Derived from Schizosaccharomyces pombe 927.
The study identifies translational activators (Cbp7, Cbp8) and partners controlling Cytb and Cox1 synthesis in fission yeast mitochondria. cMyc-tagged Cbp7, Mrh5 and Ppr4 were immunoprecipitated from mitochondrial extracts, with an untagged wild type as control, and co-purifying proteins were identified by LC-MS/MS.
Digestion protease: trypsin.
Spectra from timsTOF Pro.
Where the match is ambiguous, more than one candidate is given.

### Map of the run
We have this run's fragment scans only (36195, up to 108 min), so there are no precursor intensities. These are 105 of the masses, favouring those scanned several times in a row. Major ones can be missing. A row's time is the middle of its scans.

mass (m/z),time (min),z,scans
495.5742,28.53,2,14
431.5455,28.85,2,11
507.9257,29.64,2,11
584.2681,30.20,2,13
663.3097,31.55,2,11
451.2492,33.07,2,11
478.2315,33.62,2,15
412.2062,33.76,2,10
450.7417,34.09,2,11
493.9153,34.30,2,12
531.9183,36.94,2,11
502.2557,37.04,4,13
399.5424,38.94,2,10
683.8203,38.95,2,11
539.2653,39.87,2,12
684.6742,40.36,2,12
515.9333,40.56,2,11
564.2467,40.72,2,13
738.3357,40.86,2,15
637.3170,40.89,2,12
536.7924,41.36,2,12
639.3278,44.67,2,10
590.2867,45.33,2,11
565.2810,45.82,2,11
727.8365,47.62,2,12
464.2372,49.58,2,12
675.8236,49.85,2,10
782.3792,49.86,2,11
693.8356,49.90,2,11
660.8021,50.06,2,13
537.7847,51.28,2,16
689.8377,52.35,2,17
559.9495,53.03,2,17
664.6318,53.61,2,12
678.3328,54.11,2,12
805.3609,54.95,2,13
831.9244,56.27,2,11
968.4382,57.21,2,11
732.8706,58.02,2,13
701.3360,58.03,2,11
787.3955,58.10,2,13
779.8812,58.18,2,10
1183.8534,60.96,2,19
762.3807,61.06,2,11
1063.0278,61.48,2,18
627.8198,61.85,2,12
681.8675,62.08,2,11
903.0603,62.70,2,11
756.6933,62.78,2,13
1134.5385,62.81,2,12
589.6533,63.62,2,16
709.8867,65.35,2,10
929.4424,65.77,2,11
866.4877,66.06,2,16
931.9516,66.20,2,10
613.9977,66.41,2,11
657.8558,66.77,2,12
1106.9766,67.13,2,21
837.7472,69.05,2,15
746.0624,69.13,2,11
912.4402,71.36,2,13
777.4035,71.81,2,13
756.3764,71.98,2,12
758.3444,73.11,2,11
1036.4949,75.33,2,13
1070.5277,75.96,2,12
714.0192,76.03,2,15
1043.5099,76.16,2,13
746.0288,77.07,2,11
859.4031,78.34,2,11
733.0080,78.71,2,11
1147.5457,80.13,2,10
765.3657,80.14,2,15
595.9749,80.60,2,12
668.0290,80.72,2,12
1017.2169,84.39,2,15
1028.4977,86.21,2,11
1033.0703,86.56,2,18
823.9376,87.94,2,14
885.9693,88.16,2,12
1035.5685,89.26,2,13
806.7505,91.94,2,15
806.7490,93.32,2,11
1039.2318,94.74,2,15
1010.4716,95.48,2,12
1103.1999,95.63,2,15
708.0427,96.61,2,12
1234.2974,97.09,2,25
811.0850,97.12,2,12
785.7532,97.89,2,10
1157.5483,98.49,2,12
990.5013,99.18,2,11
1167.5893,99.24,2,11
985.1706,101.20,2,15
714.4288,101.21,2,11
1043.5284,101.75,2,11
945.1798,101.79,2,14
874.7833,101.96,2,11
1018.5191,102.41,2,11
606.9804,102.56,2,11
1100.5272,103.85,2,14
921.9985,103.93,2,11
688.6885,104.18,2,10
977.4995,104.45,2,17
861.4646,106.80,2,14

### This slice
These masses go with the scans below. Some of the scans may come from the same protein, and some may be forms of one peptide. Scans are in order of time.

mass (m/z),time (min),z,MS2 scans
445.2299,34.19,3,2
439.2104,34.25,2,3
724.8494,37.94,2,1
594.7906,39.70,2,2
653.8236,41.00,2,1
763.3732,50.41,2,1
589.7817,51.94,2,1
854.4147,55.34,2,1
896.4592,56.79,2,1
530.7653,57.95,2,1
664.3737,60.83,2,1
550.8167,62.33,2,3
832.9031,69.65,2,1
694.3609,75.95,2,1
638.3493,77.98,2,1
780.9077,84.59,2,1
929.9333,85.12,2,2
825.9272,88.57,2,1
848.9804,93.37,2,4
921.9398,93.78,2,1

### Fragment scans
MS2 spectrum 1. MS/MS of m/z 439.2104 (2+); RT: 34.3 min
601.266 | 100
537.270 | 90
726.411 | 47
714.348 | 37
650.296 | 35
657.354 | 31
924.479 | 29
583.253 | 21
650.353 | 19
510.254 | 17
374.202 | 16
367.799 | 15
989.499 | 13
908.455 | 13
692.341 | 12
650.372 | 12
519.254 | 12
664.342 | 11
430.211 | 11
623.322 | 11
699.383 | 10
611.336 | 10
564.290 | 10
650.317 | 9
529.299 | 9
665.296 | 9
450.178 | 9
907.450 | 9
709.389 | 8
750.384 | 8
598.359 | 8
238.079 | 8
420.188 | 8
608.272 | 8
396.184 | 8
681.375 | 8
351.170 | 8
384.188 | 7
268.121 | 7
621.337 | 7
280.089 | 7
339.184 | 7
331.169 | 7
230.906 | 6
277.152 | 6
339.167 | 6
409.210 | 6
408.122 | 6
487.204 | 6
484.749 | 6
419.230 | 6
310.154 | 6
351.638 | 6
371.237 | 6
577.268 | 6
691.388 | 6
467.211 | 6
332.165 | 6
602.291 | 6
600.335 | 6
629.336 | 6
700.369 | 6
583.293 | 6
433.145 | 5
Marked peaks:
y5+	601.266
y5-CH4SO+	537.270
y6+	714.348
y5-H2O+	583.253
y6-CH4SO+	650.353
y4-CH4SO+	374.202
parent-H2O++	430.211
y4-H2O+	420.188
y3+	351.170
b2+	277.152
Ranked matches: {"YIYSM[Oxidation]GK": 0.90}

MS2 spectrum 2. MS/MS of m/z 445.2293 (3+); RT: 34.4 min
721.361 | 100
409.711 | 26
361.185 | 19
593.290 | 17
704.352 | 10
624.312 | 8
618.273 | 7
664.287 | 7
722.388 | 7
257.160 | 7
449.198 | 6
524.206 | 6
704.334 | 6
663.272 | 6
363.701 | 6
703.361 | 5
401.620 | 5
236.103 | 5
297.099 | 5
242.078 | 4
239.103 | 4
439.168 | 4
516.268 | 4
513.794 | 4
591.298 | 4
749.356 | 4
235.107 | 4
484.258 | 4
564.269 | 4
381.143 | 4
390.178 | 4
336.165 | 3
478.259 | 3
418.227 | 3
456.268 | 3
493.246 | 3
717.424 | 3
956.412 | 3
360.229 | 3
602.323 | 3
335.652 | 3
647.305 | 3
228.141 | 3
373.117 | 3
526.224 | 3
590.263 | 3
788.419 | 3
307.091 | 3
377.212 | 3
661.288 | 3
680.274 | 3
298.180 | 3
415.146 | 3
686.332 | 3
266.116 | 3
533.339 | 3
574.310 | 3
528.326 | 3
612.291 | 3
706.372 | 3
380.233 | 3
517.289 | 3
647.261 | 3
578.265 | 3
Marked peaks: -
Ranked matches: no peptide assigned

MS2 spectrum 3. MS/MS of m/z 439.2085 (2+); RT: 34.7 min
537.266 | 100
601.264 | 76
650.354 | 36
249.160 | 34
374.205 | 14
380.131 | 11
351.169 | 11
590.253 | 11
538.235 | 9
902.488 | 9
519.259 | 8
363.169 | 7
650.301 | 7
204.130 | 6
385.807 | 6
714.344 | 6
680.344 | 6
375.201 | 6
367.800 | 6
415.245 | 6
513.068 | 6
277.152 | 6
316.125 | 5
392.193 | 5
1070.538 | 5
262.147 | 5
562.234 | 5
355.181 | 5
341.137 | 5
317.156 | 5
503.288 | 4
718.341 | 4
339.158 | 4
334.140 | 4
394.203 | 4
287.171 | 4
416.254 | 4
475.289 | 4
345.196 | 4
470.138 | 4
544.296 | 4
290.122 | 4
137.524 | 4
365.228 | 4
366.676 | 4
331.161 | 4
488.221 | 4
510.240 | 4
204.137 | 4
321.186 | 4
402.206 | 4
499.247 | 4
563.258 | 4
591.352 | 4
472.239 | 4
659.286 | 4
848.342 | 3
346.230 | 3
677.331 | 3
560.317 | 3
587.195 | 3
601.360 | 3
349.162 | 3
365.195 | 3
Same precursor as scan 1 and at about the same time. Recurring here: that scan's b2+, y3+, y5+ and y6+.
Marked peaks:
y5-CH4SO+	537.266
y5+	601.264
y6-CH4SO+	650.354
a2+	249.160
y4-CH4SO+	374.205
y3+	351.169
y6+	714.344
b2+	277.152
y3-NH3+	334.140
y3-CH4SO+	287.171
y2+	204.137
y6-NH3++	349.162
Ranked matches: {"YIYSM[Oxidation]GK": 0.95}

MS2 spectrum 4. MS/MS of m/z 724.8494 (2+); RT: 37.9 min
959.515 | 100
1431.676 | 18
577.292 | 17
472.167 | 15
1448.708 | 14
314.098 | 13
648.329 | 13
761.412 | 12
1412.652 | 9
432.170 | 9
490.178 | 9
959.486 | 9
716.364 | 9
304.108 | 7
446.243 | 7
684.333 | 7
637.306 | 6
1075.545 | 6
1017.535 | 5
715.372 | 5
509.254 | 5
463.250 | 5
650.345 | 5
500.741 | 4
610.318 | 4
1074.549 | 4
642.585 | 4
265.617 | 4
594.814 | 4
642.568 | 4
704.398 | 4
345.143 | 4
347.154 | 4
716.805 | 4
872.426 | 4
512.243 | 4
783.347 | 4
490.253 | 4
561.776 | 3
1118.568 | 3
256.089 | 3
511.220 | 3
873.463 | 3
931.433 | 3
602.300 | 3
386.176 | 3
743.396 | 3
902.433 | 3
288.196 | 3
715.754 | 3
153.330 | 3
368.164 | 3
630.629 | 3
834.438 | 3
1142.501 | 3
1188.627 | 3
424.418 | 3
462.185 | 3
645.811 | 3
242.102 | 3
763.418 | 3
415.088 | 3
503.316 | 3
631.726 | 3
Marked peaks:
y10+	959.515
y6+	577.292
b5-H2O+	472.167
y7+	648.329
y8+	761.412
b5+	490.178
y11+ 13C	1075.545
y5+	463.250
y11+	1074.549
b8-H2O+	783.347
b3-H2O+	256.089
a5+	462.185
y13++	645.811
Ranked matches: {"ASDTDPTLANASSAK": 0.99}

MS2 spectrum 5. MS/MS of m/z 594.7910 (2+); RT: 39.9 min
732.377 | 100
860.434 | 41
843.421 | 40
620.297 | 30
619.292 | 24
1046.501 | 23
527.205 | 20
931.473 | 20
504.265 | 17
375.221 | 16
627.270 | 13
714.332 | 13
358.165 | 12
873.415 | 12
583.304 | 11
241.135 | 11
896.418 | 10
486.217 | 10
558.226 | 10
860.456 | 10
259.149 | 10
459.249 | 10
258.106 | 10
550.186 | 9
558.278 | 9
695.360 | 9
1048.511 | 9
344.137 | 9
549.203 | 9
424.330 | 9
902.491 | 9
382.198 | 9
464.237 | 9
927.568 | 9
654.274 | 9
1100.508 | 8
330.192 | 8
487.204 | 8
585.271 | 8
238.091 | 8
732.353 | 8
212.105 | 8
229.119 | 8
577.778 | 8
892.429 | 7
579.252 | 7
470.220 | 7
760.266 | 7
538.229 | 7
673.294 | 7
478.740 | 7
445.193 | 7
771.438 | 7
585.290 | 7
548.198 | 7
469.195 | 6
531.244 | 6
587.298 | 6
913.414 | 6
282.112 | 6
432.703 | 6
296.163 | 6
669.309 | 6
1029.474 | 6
Marked peaks:
y6+	732.377
y7+	860.434
y5+	619.292
y9+	1046.501
y8+	931.473
y4+	504.265
y3+	375.221
internal-QIDE	486.217
b3+	258.106
y10-NH3+	1100.508
b9+	913.414
y9-NH3+	1029.474
Ranked matches: {"AADAQIDEVEK": 0.99}

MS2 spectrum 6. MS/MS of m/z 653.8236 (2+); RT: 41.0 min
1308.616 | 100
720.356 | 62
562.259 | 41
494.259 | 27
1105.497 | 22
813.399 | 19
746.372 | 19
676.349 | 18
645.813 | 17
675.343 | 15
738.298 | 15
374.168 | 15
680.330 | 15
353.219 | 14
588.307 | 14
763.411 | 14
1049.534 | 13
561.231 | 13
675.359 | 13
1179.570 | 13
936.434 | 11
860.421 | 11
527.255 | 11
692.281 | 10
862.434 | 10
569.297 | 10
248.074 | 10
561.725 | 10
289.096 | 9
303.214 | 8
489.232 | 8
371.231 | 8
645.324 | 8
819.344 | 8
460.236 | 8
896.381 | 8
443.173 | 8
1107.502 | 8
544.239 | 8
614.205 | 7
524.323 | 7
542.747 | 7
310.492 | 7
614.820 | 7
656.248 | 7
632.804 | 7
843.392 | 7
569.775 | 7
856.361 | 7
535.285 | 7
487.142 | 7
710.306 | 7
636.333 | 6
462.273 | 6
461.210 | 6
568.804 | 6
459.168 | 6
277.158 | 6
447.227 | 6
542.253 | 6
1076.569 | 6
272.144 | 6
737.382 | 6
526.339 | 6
Marked peaks:
y6+	720.356
y4+	494.259
b7+	813.399
b3-H2O+	353.219
y9+	1049.534
y8+	936.434
b5-H2O+	569.297
b3+	371.231
parent-NH3++	645.324
Ranked matches: {"KEITDPEFAEK": 0.90}

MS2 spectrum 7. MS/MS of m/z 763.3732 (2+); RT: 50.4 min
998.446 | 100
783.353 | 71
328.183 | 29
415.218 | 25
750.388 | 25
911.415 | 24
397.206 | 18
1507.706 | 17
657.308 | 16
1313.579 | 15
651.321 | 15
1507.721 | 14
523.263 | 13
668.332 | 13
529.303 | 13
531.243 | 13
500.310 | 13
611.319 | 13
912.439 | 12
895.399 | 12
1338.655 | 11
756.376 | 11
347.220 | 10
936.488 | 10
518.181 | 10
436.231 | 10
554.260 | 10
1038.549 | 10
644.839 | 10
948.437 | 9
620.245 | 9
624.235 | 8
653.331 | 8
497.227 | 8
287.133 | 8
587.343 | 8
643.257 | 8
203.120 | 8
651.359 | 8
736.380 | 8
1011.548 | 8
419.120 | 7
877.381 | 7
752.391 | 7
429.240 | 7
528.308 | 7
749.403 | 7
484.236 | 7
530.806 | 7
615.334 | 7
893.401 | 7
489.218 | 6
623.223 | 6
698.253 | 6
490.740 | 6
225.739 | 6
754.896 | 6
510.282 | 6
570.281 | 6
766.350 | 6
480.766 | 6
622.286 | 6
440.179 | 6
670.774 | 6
Marked peaks: -
Ranked matches: none found

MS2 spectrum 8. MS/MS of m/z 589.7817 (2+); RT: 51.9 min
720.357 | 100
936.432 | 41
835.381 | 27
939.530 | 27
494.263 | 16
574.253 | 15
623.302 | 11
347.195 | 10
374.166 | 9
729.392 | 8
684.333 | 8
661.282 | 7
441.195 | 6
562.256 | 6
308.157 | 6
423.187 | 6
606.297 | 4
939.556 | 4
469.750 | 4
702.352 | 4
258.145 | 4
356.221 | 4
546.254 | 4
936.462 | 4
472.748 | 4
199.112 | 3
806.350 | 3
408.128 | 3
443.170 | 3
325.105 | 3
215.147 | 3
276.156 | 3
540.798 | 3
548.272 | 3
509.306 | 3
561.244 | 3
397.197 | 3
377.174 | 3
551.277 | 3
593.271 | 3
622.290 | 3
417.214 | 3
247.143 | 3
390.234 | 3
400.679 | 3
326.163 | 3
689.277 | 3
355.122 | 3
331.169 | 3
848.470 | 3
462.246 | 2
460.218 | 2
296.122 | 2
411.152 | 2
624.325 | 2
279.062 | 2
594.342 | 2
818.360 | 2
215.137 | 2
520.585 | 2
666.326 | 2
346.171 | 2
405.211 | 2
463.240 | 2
Against scan 6, this peptide measures about 128.08 Da lighter. Recurring here: scan 6's y4+, y6+ and y8+.
Marked peaks:
y6+	720.357
y8+	936.432
y7+	835.381
y4+	494.263
internal-PEFAE	574.253
y5+	623.302
y3+	347.195
b4-H2O+	441.195
y6-H2O+	702.352
y2-H2O+	258.145
y2+	276.156
y7-NH3+	818.360
a2+	215.137
Ranked matches: {"EITDPEFAEK": 0.99}

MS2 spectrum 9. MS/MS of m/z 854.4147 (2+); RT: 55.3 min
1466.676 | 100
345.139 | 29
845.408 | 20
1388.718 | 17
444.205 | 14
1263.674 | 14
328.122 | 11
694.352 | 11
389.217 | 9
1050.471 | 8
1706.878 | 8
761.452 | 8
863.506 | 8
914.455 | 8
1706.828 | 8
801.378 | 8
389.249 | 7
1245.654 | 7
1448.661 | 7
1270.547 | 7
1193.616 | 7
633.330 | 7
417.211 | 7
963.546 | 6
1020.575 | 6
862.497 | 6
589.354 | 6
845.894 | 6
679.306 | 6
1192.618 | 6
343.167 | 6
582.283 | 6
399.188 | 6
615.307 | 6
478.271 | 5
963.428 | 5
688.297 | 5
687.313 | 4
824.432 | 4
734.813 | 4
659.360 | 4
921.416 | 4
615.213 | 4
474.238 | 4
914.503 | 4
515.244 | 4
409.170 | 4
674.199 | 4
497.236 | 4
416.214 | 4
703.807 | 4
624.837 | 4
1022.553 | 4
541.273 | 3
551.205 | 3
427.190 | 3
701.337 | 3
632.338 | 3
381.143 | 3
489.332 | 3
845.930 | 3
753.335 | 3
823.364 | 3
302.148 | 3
Marked peaks:
y13+	1466.676
parent-H2O++	845.408
y9+	1050.471
y13-H2O+	1448.661
y11+	1270.547
y5+	633.330
internal-PVGY	417.211
parent-NH3++	845.894
y5-H2O+	615.307
b5-NH3+	478.271
y8+	963.428
internal-GYST	409.170
Ranked matches: {"QIPVGYSTNDEEVTR": 0.90}
Probable co-eluting peptide: TNEVAGDGTTTATVLTR/2 at m/z 853.93, with b3+ 345.139, y3+ 389.249, b4+ 444.205, b5+ 515.244, y7+ 761.452, y8+ 862.497, y9+ 963.546, y10+ 1020.575, y12+ 1192.618

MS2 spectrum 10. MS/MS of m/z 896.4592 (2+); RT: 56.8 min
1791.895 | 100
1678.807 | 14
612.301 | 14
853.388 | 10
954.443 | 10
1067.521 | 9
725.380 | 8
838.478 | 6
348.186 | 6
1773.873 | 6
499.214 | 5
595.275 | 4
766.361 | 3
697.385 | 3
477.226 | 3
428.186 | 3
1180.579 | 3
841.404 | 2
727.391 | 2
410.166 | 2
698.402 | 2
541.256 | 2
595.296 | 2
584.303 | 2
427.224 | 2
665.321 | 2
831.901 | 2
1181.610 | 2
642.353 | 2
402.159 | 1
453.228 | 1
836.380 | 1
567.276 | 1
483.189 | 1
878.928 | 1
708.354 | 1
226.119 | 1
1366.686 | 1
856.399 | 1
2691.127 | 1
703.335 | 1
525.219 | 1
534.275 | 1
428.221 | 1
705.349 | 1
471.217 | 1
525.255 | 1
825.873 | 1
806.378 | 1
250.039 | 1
Marked peaks:
parent+	1791.895
y16+	1678.807
b6+	612.301
y8+	853.388
y9+	954.443
y10+	1067.521
b7+	725.380
b8+	838.478
y3+	348.186
internal-PSENA	499.214
b6-NH3+	595.275
y7+	766.361
a7+	697.385
y4+	477.226
b5+	541.256
a6+	584.303
b4+	427.224
y6+	665.321
internal-SENA	402.159
y8-NH3+	836.380
b7-NH3+	708.354
y10-H2O++	525.255
Ranked matches: {"IPSENAIITSTSTESNK": 0.99}

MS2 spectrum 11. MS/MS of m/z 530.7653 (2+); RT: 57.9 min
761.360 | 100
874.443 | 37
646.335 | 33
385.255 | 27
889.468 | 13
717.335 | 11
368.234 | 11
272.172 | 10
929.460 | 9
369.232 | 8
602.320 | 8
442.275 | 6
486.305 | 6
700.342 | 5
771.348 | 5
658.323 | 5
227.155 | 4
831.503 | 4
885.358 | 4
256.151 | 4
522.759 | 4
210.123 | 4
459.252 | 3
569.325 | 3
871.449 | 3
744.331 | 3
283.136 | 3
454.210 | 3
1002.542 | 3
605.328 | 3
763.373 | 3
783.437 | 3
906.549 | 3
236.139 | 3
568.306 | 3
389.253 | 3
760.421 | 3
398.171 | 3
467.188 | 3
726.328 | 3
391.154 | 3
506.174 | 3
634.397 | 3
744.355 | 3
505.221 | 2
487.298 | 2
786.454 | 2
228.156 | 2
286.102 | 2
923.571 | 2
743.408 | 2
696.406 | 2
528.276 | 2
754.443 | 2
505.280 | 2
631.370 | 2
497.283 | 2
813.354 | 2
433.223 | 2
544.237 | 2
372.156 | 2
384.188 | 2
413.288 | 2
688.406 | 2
Marked peaks:
y6+	761.360
y7+	874.443
y5+	646.335
y3+	385.255
a2+	272.172
y4+	486.305
y6-NH3+	744.331
Ranked matches: {"WIDC[Carbamidomethyl]TPIR": 0.99}

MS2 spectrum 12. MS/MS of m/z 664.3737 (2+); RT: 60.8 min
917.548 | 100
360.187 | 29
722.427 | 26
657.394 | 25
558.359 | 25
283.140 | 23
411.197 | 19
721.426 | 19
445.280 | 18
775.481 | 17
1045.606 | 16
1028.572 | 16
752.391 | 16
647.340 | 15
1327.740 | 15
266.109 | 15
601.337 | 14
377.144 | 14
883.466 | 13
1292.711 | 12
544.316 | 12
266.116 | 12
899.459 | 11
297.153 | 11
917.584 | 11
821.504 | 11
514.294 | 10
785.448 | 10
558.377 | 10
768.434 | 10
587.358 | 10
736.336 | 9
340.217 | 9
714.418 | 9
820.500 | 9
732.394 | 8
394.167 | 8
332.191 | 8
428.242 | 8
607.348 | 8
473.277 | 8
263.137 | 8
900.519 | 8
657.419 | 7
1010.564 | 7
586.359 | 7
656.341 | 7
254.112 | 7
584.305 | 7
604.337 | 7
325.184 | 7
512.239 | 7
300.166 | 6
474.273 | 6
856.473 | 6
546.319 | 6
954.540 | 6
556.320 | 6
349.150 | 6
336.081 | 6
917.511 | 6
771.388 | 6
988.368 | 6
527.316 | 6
Marked peaks:
y8+	917.548
internal-PVYILA	657.394
y5+	558.359
b3+	283.140
b4+	411.197
y6+	721.426
y4+	445.280
y9+	1045.606
y9-NH3+	1028.572
parent+	1327.740
b8+	883.466
b3-NH3+	266.116
y7+	820.500
b4-NH3+	394.167
y3+	332.191
y4-NH3+	428.242
y11++	607.348
internal-PVYI	473.277
y8-NH3+	900.519
internal-PVYIL	586.359
internal-PAQPVY	656.341
Ranked matches: {"NPAQPVYILANK": 0.99}

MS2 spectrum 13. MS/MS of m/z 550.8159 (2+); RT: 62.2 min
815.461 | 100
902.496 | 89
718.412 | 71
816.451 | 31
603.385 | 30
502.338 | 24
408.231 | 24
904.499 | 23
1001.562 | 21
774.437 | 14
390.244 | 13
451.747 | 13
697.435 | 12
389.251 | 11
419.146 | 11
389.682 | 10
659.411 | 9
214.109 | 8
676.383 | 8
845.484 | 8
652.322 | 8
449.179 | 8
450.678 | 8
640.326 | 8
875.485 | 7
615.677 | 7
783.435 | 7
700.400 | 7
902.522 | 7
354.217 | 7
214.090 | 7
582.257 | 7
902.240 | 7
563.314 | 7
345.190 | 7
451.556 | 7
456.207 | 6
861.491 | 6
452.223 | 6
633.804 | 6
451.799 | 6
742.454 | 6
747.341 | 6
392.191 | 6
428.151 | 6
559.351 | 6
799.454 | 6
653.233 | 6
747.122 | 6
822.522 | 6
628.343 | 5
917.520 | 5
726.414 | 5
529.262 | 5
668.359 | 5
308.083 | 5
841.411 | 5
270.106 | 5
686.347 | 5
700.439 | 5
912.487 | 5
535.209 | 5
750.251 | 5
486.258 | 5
Marked peaks:
y7+	815.461
y8+	902.496
y6+	718.412
y5+	603.385
y4+	502.338
y7++	408.231
y9+	1001.562
y8++	451.747
y3+	389.251
y6-H2O+	700.400
Ranked matches: {"VVSPDTLLTR": 0.99}

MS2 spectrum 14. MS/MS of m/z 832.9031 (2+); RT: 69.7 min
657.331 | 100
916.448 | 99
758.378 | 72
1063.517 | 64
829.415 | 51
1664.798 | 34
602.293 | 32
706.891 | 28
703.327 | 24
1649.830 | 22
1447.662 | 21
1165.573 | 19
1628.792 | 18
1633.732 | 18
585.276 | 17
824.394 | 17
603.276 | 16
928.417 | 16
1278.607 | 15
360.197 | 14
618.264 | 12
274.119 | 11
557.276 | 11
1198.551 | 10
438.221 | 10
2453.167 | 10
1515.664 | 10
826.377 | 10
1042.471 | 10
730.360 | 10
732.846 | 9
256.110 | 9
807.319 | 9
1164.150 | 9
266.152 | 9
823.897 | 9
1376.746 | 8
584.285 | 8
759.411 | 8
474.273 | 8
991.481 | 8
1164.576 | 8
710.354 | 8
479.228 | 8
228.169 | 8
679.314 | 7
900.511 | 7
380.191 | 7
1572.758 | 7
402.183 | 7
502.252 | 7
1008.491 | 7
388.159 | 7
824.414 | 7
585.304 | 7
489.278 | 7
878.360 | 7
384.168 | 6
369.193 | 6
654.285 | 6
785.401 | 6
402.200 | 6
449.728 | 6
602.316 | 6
Marked peaks:
y6+	657.331
y9+	916.448
y7+	758.378
y10+	1063.517
y8+	829.415
parent+	1664.798
b5+	602.293
y13-NH3+	1447.662
parent-NH3++	824.394
y12+	1278.607
y3+	360.197
internal-SW	274.119
y13++	732.846
internal-SW-H2O	256.110
parent-H2O++	823.897
b5-H2O+	584.285
internal-SWN	388.159
b3-H2O+	369.193
Ranked matches: {"LSWNTFSATPAENAR": 0.99}

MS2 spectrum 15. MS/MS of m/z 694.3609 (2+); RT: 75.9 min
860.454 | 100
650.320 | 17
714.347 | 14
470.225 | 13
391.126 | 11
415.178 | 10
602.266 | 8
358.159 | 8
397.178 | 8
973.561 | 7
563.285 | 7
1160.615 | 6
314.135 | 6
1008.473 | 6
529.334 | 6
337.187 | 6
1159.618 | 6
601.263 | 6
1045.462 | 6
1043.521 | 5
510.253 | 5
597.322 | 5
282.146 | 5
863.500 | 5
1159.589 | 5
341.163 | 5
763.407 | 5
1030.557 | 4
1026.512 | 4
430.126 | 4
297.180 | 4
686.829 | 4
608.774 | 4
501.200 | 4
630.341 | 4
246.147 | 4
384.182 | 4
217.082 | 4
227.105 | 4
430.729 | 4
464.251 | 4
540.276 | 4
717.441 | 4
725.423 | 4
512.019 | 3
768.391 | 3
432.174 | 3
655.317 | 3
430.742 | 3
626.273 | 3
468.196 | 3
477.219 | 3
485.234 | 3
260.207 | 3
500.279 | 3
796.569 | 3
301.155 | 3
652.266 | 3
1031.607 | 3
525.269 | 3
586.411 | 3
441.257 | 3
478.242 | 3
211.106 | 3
Marked peaks:
y8+	860.454
y6+	650.320
internal-PISGD	470.225
internal-SGDM	391.126
b4+	415.178
b3+	358.159
b4-H2O+	397.178
y5+	563.285
internal-PISGDM	601.263
b5-H2O+	510.253
y11+	1159.589
y7+	763.407
y10+	1030.557
y8++	430.729
b2-H2O+	211.106
Ranked matches: {"EVEGLPISGDMIK": 0.99}

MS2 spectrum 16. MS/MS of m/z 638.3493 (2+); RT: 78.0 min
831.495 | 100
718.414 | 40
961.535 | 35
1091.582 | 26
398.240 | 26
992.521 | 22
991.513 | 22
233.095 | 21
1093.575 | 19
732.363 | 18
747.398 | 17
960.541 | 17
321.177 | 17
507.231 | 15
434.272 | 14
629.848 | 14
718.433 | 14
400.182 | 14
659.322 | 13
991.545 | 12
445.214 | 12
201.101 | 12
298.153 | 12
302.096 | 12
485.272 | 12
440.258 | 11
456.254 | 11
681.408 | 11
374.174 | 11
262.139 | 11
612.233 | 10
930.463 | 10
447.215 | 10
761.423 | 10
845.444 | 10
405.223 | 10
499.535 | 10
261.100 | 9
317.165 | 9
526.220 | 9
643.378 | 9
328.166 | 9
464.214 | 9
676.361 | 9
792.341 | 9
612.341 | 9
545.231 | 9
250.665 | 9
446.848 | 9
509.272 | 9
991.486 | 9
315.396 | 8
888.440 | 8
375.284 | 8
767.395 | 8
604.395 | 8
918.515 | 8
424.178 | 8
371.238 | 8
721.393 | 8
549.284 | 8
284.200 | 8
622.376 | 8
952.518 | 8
Marked peaks:
y8+	831.495
y7+	718.414
y10+	1091.582
internal-IGNL	398.240
y9+	960.541
y3+	321.177
parent-NH3++	629.848
b4+	445.214
internal-IME	374.174
y6-H2O+	643.378
Ranked matches: {"AIMEIGNLISSK": 0.90}

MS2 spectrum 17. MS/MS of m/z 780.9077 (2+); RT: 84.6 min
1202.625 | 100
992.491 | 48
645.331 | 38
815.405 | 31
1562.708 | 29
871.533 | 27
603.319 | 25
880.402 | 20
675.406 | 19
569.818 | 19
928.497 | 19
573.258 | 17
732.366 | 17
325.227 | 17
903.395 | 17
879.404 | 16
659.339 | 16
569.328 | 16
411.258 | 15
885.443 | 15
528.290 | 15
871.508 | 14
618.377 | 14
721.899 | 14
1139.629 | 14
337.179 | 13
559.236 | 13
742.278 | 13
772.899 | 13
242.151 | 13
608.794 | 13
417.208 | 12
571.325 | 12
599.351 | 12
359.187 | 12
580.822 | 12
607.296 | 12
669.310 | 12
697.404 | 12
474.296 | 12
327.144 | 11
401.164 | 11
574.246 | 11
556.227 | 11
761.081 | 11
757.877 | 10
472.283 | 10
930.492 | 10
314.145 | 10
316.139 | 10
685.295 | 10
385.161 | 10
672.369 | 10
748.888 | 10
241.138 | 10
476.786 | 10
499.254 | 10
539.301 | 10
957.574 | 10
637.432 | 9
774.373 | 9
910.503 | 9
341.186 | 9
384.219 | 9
Marked peaks:
y9+	1202.625
y7+	992.491
y10++	645.331
y6-CH4SO+	815.405
y4+	603.319
y5+	732.366
y6+	879.404
b6+	569.328
internal-ISPI	411.258
b4+	359.187
b4-H2O+	341.186
Ranked matches: {"ASISPIIM[Oxidation]EEWLR": 0.99}

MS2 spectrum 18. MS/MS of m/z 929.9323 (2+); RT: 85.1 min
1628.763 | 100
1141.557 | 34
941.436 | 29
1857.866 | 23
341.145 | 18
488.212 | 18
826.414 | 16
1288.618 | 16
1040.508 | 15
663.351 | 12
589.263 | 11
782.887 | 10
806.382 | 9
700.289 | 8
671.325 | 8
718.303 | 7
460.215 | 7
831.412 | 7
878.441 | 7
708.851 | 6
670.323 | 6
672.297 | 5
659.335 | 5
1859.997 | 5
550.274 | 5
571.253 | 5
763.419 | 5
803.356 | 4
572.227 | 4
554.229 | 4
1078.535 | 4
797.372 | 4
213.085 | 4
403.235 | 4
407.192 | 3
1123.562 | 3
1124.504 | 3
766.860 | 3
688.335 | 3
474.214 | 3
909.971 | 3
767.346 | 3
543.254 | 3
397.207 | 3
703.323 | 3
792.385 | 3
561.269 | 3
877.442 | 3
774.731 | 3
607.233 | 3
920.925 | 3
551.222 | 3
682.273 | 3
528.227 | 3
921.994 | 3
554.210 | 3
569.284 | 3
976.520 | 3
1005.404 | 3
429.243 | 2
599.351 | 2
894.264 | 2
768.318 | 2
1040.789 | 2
Marked peaks:
y13+	1628.763
y9+	1141.557
y7+	941.436
internal-PDQ	341.145
internal-PDQF	488.212
y6+	826.414
y10+	1288.618
y8+	1040.508
y5+	663.351
internal-PDQFT	589.263
y13-NH3++	806.382
b6-H2O+	700.289
b6+	718.303
y11++	708.851
y4+	550.274
b2-H2O+	213.085
y3+	403.235
y9-H2O+	1123.562
internal-PDQFTV	688.335
y7-CH4SO+	877.442
parent-H2O++	920.925
b5-NH3+	554.210
y5-CH4SO+	599.351
Ranked matches: {"TEPDQFTVDYIM[Oxidation]DLR": 0.99}

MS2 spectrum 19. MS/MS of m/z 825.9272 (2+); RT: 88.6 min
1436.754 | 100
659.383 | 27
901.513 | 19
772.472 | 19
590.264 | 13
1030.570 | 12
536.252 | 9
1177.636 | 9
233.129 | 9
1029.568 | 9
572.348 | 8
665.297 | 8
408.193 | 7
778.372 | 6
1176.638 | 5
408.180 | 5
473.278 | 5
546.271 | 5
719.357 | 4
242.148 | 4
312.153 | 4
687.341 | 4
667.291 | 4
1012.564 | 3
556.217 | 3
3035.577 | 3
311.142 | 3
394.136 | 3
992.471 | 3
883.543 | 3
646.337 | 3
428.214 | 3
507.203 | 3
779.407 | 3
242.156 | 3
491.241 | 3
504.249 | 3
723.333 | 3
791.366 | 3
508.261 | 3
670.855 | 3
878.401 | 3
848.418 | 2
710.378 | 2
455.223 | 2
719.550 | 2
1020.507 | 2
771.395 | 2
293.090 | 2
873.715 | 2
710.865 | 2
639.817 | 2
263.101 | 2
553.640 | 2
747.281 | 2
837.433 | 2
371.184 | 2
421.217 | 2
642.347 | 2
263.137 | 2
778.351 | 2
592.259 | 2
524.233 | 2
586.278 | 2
Marked peaks:
y12+	1436.754
y6+	659.383
y8+	901.513
y7+	772.472
internal-PYFQ	536.252
y9+	1029.568
y5+	572.348
internal-PYFQE	665.297
internal-PYF	408.193
internal-PYFQEL	778.372
y10+	1176.638
y4+	473.278
b3+	312.153
b8+	992.471
y12-NH3++	710.378
y6-NH3+	642.347
Ranked matches: {"DVPYFQELSVNAIR": 0.99}

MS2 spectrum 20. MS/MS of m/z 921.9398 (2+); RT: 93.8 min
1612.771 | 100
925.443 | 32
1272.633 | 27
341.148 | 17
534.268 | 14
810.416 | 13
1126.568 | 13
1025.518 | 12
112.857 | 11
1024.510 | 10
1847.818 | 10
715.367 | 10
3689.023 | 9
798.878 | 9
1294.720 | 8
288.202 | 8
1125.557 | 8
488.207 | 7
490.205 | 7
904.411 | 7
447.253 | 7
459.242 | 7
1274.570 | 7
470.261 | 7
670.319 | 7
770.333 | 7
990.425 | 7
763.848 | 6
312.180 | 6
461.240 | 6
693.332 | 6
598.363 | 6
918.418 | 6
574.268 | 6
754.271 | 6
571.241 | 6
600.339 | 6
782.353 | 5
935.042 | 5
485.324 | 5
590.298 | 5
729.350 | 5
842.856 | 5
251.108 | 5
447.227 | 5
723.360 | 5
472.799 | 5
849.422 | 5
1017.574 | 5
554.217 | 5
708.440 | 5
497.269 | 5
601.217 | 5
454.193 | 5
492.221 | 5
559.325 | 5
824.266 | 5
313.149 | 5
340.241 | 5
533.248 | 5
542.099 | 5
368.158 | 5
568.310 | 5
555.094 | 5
Against scan 18, this peptide measures about 15.99 Da lighter. Shifted by that mass: that scan's y6+ to 810.416, y7+ to 925.443, y8+ to 1024.510, y9+ to 1125.557, y10+ to 1272.633.
Marked peaks:
y13+	1612.771
y7+	925.443
y10+	1272.633
y4+	534.268
y6+	810.416
y8+ 13C	1025.518
y8+	1024.510
y2+	288.202
y9+	1125.557
b8+	918.418
b5+	571.241
Ranked matches: {"TEPDQFTVDYIMDLR": 0.99}

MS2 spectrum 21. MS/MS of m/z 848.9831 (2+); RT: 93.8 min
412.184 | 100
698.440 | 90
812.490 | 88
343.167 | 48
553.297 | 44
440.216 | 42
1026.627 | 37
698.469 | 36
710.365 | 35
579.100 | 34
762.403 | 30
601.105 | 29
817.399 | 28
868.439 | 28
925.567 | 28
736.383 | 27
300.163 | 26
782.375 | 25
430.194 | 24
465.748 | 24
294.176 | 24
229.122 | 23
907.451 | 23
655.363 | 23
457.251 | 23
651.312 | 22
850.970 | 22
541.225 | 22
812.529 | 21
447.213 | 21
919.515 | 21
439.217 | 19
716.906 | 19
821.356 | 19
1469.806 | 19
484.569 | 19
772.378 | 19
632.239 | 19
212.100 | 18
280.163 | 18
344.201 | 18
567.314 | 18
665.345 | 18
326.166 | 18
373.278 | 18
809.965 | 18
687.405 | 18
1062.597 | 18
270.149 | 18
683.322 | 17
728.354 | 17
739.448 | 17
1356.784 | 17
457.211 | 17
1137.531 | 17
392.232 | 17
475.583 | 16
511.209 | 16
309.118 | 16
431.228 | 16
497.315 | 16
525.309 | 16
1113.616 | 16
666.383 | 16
Marked peaks:
b4-H2O+	412.184
y6+	698.440
y7+	812.490
b3+	343.167
internal-LNPD	440.216
y9+	1026.627
b8-NH3+	868.439
y8+	925.567
b4+	430.194
b2+	229.122
b7+	772.378
y3+	373.278
Ranked matches: {"DINSLQTLNPDLILK": 0.99}

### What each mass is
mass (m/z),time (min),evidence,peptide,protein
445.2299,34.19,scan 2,unassigned,-
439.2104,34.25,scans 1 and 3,YIYSM[Oxidation]GK,SPBC800.14c
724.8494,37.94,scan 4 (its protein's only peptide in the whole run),ASDTDPTLANASSAK,inh1 (rests on one peptide)
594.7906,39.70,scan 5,AADAQIDEVEK,pbr1
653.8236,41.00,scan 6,KEITDPEFAEK,pbr1
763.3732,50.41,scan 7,unassigned,-
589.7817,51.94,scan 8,EITDPEFAEK,pbr1
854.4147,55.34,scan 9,QIPVGYSTNDEEVTR,gas1
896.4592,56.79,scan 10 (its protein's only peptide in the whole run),IPSENAIITSTSTESNK,rft1 (rests on one peptide)
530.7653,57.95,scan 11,WIDC[Carbamidomethyl]TPIR,pbr1
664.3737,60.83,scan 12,NPAQPVYILANK,alg12
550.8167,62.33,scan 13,VVSPDTLLTR,alg12
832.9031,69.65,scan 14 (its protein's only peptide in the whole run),LSWNTFSATPAENAR,sec232 (rests on one peptide)
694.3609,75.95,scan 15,EVEGLPISGDMIK,cbh1
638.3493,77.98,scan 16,AIMEIGNLISSK,cbh1
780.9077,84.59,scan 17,ASISPIIM[Oxidation]EEWLR,cbh1
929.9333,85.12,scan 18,TEPDQFTVDYIM[Oxidation]DLR,pbr1
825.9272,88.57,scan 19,DVPYFQELSVNAIR,gas1
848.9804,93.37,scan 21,DINSLQTLNPDLILK,SPBC800.14c
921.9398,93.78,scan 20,TEPDQFTVDYIMDLR,pbr1

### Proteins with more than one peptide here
- Scans 1, 3 and 21: 2 peptides of Uncharacterized mitochondrial membrane protein C800.14c (SPBC800.14c, Q9C0W5). These scans cover residues 47-53 and 106-120 of its 160 residues.
- Scans 5, 6, 8, 11, 18 and 20: 5 peptides of Uncharacterized oxidoreductase pbr1 (pbr1, O13822). These scans cover residues 87-101, 129-136, 340-350 and 354-364 of its 376 residues.
- Scans 9 and 19: 2 peptides of 1,3-beta-glucanosyltransferase gas1 (gas1, Q9P378). These scans cover residues 73-86 and 189-203 of its 542 residues.
- Scans 12 and 13: 2 peptides of Probable Dol-P-Man:Man(7)GlcNAc(2)-PP-Dol alpha-1,6-mannosyltransferase (alg12, Q9USD4). These scans cover residues 470-481 and 514-523 of its 546 residues.
- Scans 15, 16 and 17: 3 peptides of CENP-B homolog protein 1 (cbh1, O14423). These scans cover residues 93-105, 258-270 and 407-418 of its 514 residues.